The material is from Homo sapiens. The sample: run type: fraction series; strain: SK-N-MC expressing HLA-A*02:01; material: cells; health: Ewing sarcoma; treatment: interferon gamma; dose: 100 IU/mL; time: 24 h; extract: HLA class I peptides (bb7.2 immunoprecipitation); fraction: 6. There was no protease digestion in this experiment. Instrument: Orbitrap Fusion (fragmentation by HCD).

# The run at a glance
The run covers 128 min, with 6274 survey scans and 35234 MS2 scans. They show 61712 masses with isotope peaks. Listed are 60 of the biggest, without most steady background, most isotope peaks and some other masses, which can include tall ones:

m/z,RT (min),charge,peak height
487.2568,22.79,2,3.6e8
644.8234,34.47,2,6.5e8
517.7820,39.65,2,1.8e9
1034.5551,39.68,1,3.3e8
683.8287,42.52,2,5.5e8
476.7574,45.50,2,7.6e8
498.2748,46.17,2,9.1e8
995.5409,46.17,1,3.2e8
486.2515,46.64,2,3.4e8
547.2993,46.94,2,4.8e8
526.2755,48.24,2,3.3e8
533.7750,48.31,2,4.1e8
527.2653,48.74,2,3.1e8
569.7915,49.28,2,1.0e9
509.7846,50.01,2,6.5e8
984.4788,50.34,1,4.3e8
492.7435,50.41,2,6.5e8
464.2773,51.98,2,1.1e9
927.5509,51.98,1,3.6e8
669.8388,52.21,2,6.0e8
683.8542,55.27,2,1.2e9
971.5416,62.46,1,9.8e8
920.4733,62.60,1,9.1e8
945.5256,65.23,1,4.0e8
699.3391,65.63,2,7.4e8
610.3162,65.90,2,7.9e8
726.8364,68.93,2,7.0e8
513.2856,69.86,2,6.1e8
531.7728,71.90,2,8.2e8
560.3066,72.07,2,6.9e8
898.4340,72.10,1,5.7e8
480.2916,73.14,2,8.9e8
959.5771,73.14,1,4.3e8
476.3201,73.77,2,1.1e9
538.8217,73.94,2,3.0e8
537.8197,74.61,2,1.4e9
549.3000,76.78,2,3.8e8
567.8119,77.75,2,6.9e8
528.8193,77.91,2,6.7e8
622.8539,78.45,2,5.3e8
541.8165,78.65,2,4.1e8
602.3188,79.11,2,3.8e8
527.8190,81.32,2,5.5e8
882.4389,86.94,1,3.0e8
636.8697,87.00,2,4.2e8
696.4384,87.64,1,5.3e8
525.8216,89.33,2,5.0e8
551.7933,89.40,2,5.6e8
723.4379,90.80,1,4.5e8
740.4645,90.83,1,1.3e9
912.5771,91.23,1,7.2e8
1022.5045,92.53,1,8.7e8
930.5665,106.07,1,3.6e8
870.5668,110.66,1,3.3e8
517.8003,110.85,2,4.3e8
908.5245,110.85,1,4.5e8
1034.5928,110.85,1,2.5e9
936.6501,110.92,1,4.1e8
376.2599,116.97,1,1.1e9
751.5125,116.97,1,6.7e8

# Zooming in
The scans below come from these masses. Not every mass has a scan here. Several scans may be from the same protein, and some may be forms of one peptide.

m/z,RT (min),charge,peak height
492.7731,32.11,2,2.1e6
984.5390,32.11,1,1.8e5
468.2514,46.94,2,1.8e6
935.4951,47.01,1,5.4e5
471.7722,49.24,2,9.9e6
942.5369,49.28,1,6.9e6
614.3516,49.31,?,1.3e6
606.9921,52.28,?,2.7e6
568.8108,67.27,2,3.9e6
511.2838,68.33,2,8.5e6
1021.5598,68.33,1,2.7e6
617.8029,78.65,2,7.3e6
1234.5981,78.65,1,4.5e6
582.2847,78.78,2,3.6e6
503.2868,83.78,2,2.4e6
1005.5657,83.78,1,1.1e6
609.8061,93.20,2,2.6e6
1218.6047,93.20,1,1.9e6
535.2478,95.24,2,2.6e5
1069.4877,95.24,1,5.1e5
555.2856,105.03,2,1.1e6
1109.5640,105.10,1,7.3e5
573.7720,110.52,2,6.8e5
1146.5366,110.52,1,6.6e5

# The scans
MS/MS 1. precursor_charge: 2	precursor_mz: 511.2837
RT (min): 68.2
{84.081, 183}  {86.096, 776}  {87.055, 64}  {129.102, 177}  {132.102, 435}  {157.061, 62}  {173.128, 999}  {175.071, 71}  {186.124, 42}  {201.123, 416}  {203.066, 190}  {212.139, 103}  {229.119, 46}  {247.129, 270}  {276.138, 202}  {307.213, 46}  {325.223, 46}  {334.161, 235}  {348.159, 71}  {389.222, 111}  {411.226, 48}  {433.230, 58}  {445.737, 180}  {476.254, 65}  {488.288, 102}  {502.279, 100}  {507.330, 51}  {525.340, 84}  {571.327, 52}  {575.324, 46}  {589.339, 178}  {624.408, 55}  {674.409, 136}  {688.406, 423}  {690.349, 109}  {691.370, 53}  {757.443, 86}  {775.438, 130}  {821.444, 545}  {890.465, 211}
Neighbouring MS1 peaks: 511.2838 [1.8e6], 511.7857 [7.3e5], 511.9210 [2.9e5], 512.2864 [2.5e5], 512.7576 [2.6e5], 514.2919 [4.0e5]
Match: SLM[Oxidation]KLVSDL
Match confidence: 99%
From: Mediator of RNA polymerase II transcription subunit 22 (MED22, Q15528)
Annotated peaks: y1 at 132.10, y2 at 247.13, y3 at 334.16, y4 at 433.23, y6 at 674.41, y7 at 821.44, y7++ at 411.23, b2 at 201.12, b3 at 348.16, b4 at 476.25, b5 at 589.34, b6 at 688.41, b7 at 775.44, b8 at 890.47, b8++ at 445.74, y2-H2O at 229.12, y7-CH4SO at 757.44, b5-CH4SO at 525.34, b5-H2O at 571.33, b6-CH4SO at 624.41, a2 at 173.13, precursor-H2O++ at 502.28, int(SD-CO) at 175.07, int(SD) at 203.07, int(M[Oxidation]K) at 276.14, int(LM[Oxidation]K) at 389.22, int(M[Oxidation]KLV) at 488.29, K-NH3 immonium at 84.08, L/I immonium at 86.10

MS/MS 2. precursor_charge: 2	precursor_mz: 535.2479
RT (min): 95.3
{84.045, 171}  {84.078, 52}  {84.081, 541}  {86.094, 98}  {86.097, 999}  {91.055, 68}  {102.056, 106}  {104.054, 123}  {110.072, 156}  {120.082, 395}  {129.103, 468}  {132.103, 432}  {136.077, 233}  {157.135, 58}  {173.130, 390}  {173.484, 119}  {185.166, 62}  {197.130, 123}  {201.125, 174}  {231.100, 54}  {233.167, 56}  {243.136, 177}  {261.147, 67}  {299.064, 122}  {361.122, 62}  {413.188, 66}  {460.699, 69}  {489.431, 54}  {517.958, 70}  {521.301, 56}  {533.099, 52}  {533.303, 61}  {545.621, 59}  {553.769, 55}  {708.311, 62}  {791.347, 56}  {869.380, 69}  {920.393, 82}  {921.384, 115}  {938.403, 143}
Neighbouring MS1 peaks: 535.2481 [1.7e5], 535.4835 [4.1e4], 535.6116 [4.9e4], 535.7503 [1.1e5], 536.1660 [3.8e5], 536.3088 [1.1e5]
Match: SIMDNFTEI
Match confidence: 99%
From: Mediator of RNA polymerase II transcription subunit 22 (MED22, Q15528)
Annotated peaks: y1 at 132.10, y2 at 261.15, y7 at 869.38, b2 at 201.13, b6 at 708.31, b8 at 938.40, y2-H2O at 243.14, b7-H2O at 791.35, b8-H2O at 920.39, b8-NH3 at 921.38, a2 at 173.13, int(TE) at 231.10, int(MDN) at 361.12, E-H2O immonium at 84.05, L/I immonium at 86.10, E immonium at 102.06, M immonium at 104.05, F immonium at 120.08

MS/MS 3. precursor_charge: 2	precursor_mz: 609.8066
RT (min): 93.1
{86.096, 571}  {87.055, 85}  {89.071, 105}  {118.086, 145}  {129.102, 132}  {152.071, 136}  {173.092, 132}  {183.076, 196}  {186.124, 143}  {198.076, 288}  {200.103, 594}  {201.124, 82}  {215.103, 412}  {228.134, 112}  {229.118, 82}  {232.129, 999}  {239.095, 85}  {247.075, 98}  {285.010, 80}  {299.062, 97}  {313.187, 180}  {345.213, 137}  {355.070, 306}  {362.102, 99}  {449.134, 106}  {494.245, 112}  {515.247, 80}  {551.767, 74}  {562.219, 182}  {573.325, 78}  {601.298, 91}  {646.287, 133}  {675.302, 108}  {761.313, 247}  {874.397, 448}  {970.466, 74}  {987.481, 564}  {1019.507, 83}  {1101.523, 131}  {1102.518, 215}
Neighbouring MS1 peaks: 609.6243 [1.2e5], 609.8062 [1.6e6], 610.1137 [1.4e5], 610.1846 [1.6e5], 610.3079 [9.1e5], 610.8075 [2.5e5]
Match: AQLSDMDLINV
Match confidence: 99%
From: F-box only protein 5 (FBXO5, Q9UKT4)
Annotated peaks: y1 at 118.09, y2 at 232.13, y3 at 345.21, y5 at 573.33, y9 at 1019.51, b2 at 200.10, b3 at 313.19, b5 at 515.25, b6 at 646.29, b7 at 761.31, b8 at 874.40, b9 at 987.48, b10 at 1101.52, y2-NH3 at 215.10, b2-NH3 at 183.08, precursor-NH3++ at 601.30, int(LS) at 201.12, int(IN) at 228.13, int(DL) at 229.12, int(DM) at 247.08, int(DMD) at 362.10, int(SDMD) at 449.13, L/I immonium at 86.10, N immonium at 87.06

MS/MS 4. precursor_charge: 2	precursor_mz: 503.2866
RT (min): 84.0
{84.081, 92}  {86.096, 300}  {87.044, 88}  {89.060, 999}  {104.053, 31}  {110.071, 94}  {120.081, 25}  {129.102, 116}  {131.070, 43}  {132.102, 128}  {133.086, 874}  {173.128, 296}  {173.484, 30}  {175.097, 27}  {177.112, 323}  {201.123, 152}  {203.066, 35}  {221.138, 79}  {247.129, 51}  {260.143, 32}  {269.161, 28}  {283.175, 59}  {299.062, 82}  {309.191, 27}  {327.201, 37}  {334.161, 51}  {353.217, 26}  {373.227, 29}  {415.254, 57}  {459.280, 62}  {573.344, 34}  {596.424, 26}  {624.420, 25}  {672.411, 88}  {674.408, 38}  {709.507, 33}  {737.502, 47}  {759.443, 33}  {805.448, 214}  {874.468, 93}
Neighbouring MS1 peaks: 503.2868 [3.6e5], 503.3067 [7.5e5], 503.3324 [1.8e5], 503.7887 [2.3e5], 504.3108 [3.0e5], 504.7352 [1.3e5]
Compared with scan 1, this peptide measures about 15.99 Da lighter. The peaks in common include that scan's b2, y1, y2, y3 and y6. Shifted by that mass: that scan's b5 to 573.34, b6 to 672.41, b7 to 759.44, b8 to 874.47, y7 to 805.45.
Match: SLMKLVSDL
Match confidence: 99%
From: Mediator of RNA polymerase II transcription subunit 22 (MED22, Q15528)
Annotated peaks: y1 at 132.10, y2 at 247.13, y3 at 334.16, y6 at 674.41, y7 at 805.45, b2 at 201.12, b5 at 573.34, b6 at 672.41, b7 at 759.44, b8 at 874.47, a2 at 173.13, int(LMK) at 373.23, K-NH3 immonium at 84.08, L/I immonium at 86.10, M immonium at 104.05

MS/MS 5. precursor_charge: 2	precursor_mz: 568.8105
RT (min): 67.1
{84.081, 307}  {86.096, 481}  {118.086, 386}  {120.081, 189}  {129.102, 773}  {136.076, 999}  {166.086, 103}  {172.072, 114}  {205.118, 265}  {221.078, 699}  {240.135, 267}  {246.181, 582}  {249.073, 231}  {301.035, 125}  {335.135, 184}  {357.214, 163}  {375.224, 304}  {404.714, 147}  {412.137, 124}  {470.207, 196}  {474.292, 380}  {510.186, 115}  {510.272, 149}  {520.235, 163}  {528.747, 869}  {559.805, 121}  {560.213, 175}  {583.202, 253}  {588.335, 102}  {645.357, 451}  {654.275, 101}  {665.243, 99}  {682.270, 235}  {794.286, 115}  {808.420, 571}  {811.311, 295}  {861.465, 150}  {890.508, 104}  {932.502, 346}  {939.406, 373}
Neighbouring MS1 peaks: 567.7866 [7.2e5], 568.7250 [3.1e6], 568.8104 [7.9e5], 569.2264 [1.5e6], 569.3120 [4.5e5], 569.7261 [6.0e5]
Match: VM[Oxidation]FRTPLASV
Match confidence: 90%
From: F-box only protein 5 (FBXO5, Q9UKT4)
Annotated peaks: y1 at 118.09, y2 at 205.12, y8 at 890.51, b7 at 861.47, b8 at 932.50, b9++ at 510.27, precursor-H2O++ at 559.81, L/I immonium at 86.10, F immonium at 120.08

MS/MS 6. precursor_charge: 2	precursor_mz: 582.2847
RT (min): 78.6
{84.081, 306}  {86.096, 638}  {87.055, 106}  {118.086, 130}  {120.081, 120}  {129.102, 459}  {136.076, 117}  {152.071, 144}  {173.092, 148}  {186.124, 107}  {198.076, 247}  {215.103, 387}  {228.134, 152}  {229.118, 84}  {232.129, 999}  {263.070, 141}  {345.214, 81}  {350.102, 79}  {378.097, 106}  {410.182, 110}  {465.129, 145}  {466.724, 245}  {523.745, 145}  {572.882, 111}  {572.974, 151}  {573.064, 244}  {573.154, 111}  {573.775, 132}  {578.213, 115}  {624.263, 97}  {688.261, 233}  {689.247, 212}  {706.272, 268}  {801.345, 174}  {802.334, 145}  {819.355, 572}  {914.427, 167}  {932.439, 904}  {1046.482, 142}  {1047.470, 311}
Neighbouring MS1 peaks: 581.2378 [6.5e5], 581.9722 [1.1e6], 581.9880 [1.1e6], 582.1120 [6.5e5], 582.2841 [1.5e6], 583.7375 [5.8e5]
Against scan 3, this peptide measures about 55.04 Da lighter. Shared peaks include scan 3's y1, y2 and y3. Moved by the same mass: that scan's b7 to 706.27 (b6 here), b8 to 819.36 (b7 here), b9 to 932.44 (b8 here), b10 to 1046.48 (b9 here).
Match: QLSDM[Oxidation]DLINV
Match confidence: 90%
From: F-box only protein 5 (FBXO5, Q9UKT4)
Annotated peaks: y1 at 118.09, y2 at 232.13, y3 at 345.21, b6 at 706.27, b7 at 819.36, b8 at 932.44, b9 at 1046.48, y2-NH3 at 215.10, b6-H2O at 688.26, b6-NH3 at 689.25, b7-H2O at 801.35, b7-NH3 at 802.33, b8-H2O at 914.43, precursor-NH3++ at 573.78, int(IN) at 228.13, int(DL) at 229.12, int(DM[Oxidation]) at 263.07, int(SDM[Oxidation]) at 350.10, int(DM[Oxidation]D) at 378.10, int(SDM[Oxidation]D) at 465.13, L/I immonium at 86.10, N immonium at 87.06

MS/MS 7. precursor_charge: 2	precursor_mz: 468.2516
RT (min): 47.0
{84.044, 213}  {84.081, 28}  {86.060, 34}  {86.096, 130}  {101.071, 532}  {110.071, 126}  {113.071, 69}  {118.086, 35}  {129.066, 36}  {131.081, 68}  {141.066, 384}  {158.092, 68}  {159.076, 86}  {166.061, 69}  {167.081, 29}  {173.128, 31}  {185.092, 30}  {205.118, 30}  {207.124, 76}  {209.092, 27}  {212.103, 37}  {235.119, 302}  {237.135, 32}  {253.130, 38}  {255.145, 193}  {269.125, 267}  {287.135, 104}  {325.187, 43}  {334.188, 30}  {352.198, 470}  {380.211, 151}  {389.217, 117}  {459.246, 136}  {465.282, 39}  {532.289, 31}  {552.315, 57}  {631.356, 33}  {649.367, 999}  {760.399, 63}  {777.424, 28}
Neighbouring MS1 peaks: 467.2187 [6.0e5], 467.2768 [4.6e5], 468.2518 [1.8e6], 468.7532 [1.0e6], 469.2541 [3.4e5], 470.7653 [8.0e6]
Match: GTQPSLPHV
Match confidence: 99%
From: Ubiquitin carboxyl-terminal hydrolase 33 (USP33, Q8TEY7)
Annotated peaks: y1 at 118.09, y2 at 255.15, y3 at 352.20, y4 at 465.28, y5 at 552.32, y6 at 649.37, y6++ at 325.19, y7 at 777.42, y7++ at 389.22, b2 at 159.08, b3 at 287.14, y2-H2O at 237.14, y3-H2O at 334.19, y6-H2O at 631.36, y7-NH3 at 760.40, y7-H2O++ at 380.21, b2-H2O at 141.07, b3-H2O at 269.13, a2 at 131.08, precursor-H2O++ at 459.25, int(PS-H2O) at 167.08, int(PS) at 185.09, int(PH-CO) at 207.12, int(PH) at 235.12, int(PSLPH) at 532.29, Q-NH3 immonium at 84.04, L/I immonium at 86.10, Q immonium at 101.07, H immonium at 110.07

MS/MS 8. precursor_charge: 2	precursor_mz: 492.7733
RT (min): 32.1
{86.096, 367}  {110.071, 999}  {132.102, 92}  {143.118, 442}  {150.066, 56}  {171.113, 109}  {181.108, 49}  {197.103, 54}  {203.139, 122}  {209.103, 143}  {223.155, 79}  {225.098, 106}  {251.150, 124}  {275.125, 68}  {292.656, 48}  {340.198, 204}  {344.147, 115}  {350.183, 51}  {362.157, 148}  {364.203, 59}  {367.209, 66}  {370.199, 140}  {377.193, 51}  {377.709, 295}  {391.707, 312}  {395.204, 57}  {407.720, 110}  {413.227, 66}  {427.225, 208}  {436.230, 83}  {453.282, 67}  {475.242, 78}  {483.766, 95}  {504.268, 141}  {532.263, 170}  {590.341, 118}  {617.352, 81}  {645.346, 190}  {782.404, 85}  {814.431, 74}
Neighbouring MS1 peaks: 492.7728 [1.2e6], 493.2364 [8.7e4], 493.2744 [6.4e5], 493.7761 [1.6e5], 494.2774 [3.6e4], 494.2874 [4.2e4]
Match: GLSHHIHAL
Match confidence: 99%
From: ATPase family AAA domain-containing protein 2B (ATAD2B, Q9ULI0)
Annotated peaks: y1 at 132.10, y2 at 203.14, y3 at 340.20, y4 at 453.28, y5 at 590.34, y6++ at 364.20, y7 at 814.43, y7++ at 407.72, b2 at 171.11, b4 at 395.20, b5 at 532.26, b6 at 645.35, b7 at 782.40, b7++ at 391.71, b8++ at 427.23, b4-H2O at 377.19, a2 at 143.12, a4 at 367.21, a5 at 504.27, a6 at 617.35, precursor-H2O++ at 483.77, int(HA-CO) at 181.11, int(SH-CO) at 197.10, int(HA) at 209.10, int(HI-CO) at 223.16, int(SH) at 225.10, int(HI) at 251.15, int(HH) at 275.13, int(SHH-H2O) at 344.15, int(SHH) at 362.16, int(LSHH) at 475.24, L/I immonium at 86.10, H immonium at 110.07

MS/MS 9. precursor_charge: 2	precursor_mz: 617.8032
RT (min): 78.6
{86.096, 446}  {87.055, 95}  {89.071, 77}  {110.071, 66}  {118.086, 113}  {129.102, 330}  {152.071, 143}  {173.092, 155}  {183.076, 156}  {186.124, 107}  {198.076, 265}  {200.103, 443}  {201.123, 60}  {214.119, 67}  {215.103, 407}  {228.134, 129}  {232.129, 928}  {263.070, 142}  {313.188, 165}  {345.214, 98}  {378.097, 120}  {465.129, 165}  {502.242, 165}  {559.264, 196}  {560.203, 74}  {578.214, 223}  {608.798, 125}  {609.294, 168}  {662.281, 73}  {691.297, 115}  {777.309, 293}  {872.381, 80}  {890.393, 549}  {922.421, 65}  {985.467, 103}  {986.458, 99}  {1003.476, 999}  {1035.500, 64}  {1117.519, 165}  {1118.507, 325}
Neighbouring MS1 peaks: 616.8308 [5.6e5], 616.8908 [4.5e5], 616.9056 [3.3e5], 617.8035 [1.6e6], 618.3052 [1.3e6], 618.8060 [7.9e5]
Against scan 3, the neutral mass is about 15.99 Da heavier. The peaks in common include scan 3's b2, b3, y1, y2 and y3. Shifted by that mass: scan 3's b6 to 662.28, b7 to 777.31, b8 to 890.39, b9 to 1003.48, b10 to 1117.52.
Match: AQLSDM[Oxidation]DLINV
Match confidence: 99%
From: F-box only protein 5 (FBXO5, Q9UKT4)
Annotated peaks: y1 at 118.09, y2 at 232.13, y3 at 345.21, y8 at 922.42, y9 at 1035.50, b2 at 200.10, b3 at 313.19, b6 at 662.28, b7 at 777.31, b8 at 890.39, b9 at 1003.48, b10 at 1117.52, y2-H2O at 214.12, y2-NH3 at 215.10, b2-NH3 at 183.08, b8-H2O at 872.38, b9-H2O at 985.47, b9-NH3 at 986.46, precursor-H2O++ at 608.80, precursor-NH3++ at 609.29, int(LS) at 201.12, int(IN) at 228.13, int(DM[Oxidation]) at 263.07, int(DM[Oxidation]D) at 378.10, int(SDM[Oxidation]D) at 465.13, L/I immonium at 86.10, N immonium at 87.06

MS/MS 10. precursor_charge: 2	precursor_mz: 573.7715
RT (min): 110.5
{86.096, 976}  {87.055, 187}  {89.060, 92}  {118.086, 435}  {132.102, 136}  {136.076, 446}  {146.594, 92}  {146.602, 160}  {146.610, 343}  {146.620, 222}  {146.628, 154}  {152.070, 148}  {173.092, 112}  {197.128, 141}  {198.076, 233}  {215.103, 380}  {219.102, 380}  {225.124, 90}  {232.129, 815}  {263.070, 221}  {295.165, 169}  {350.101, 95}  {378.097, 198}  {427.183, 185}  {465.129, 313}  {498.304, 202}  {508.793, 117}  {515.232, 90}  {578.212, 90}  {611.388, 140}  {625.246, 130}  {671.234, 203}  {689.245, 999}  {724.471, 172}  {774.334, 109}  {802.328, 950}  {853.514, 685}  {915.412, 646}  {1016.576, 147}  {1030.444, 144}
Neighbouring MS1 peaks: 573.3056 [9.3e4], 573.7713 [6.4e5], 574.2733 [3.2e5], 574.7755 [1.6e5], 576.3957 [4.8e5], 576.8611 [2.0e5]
Relative to scan 6, the neutral mass is about 17.03 Da lighter. The peaks in common include that scan's y1 and y2. Moved by the same mass: that scan's b6 to 689.25, b7 to 802.33, b8 to 915.41.
Match: [Gln->pyro-Glu]-QLSDM[Oxidation]DLINV
Match confidence: 99%
From: F-box only protein 5 (FBXO5, Q9UKT4)
Annotated peaks: y1 at 118.09, y2 at 232.13, b2 at 225.12, b4 at 427.18, b6 at 689.25, b7 at 802.33, b8 at 915.41, y2-NH3 at 215.10, b6-CH4SO at 625.25, b6-H2O at 671.23, a2 at 197.13, a7 at 774.33, int(DM[Oxidation]) at 263.07, int(SDM[Oxidation]) at 350.10, int(DM[Oxidation]D) at 378.10, int(SDM[Oxidation]D) at 465.13, L/I immonium at 86.10, N immonium at 87.06

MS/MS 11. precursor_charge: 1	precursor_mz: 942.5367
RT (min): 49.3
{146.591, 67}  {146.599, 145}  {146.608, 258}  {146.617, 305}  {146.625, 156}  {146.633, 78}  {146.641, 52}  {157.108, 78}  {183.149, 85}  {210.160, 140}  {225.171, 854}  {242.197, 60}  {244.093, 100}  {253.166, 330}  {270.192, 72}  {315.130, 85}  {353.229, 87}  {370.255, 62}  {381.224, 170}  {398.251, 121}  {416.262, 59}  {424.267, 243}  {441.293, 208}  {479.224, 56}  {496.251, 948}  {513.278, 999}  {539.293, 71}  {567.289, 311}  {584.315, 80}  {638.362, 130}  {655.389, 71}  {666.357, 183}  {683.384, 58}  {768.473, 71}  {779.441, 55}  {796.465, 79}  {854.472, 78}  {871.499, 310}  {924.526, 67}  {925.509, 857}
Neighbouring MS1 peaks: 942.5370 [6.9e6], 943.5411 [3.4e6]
Match: RLQDAVLGA
Match confidence: 99%
From: Programmed cell death protein 2-like (PDCD2L, Q9BRP1)
Annotated peaks: b2 at 270.19, b3 at 398.25, b4 at 513.28, b5 at 584.32, b6 at 683.38, b7 at 796.47, b4-NH3 at 496.25, b5-NH3 at 567.29, b6-NH3 at 666.36, b7-NH3 at 779.44, a2 at 242.20, a3 at 370.26, a6 at 655.39, a7 at 768.47, precursor-H2O at 924.53, precursor-NH3 at 925.51, int(QD) at 244.09, int(QDA) at 315.13

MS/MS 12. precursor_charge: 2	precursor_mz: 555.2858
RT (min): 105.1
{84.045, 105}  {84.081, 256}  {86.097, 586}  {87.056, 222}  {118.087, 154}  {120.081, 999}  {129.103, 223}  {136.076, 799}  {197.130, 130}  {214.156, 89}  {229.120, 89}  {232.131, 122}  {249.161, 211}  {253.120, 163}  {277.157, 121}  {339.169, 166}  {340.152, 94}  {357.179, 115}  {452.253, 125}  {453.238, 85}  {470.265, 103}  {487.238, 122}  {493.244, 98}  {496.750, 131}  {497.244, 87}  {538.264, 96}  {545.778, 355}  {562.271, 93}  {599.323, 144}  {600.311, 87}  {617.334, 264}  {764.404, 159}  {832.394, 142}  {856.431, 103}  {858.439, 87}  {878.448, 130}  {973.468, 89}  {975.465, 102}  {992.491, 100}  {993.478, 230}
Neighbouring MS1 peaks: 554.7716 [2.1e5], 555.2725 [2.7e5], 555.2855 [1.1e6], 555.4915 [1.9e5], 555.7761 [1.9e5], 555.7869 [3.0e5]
Match: QLDLFFNNV
Match confidence: 99%
From: Protein virilizer homolog (VIRMA, Q69YN4)
Annotated peaks: y1 at 118.09, y2 at 232.13, y4 at 493.24, b3 at 357.18, b4 at 470.27, b5 at 617.33, b6 at 764.40, b7 at 878.45, b8 at 992.49, b3-H2O at 339.17, b3-NH3 at 340.15, b4-H2O at 452.25, b4-NH3 at 453.24, b5-H2O at 599.32, b5-NH3 at 600.31, b8-NH3 at 975.47, a2 at 214.16, int(LD) at 229.12, Q-NH3 immonium at 84.05, L/I immonium at 86.10, N immonium at 87.06, F immonium at 120.08

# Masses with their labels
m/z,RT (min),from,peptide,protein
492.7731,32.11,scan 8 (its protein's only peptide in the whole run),GLSHHIHAL,ATAD2B (rests on one peptide)
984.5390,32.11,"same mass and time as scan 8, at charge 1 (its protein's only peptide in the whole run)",GLSHHIHAL,ATAD2B (rests on one peptide)
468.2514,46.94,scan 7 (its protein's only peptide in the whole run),GTQPSLPHV,USP33 (rests on one peptide)
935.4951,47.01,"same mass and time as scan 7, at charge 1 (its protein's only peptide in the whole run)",GTQPSLPHV,USP33 (rests on one peptide)
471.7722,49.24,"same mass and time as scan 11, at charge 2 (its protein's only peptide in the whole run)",RLQDAVLGA,PDCD2L (rests on one peptide)
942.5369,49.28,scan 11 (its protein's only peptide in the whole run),RLQDAVLGA,PDCD2L (rests on one peptide)
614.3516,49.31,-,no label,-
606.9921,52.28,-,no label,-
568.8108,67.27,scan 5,VM[Oxidation]FRTPLASV,FBXO5
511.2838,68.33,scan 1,SLM[Oxidation]KLVSDL,MED22
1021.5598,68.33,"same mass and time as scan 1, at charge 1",SLM[Oxidation]KLVSDL,MED22
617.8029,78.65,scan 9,AQLSDM[Oxidation]DLINV,FBXO5
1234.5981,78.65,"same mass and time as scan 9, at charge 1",AQLSDM[Oxidation]DLINV,FBXO5
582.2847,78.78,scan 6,QLSDM[Oxidation]DLINV,FBXO5
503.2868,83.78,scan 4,SLMKLVSDL,MED22
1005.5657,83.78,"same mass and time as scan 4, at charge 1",SLMKLVSDL,MED22
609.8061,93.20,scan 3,AQLSDMDLINV,FBXO5
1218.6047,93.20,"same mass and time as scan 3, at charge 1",AQLSDMDLINV,FBXO5
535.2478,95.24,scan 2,SIMDNFTEI,MED22
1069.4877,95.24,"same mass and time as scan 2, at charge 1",SIMDNFTEI,MED22
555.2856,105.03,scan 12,QLDLFFNNV,VIRMA
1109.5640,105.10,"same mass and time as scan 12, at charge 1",QLDLFFNNV,VIRMA
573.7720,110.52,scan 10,[Gln->pyro-Glu]-QLSDM[Oxidation]DLINV,FBXO5
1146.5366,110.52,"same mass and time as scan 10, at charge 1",[Gln->pyro-Glu]-QLSDM[Oxidation]DLINV,FBXO5

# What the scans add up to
- Scans 1, 2 and 4: 2 peptides of Mediator of RNA polymerase II transcription subunit 22 (MED22, Q15528). These scans cover residues 28-36 and 74-82 of its 200 residues.
- Scans 3, 5, 6, 9 and 10: 3 peptides of F-box only protein 5 (FBXO5, Q9UKT4). These scans cover residues 264-274 and 319-328 of its 447 residues.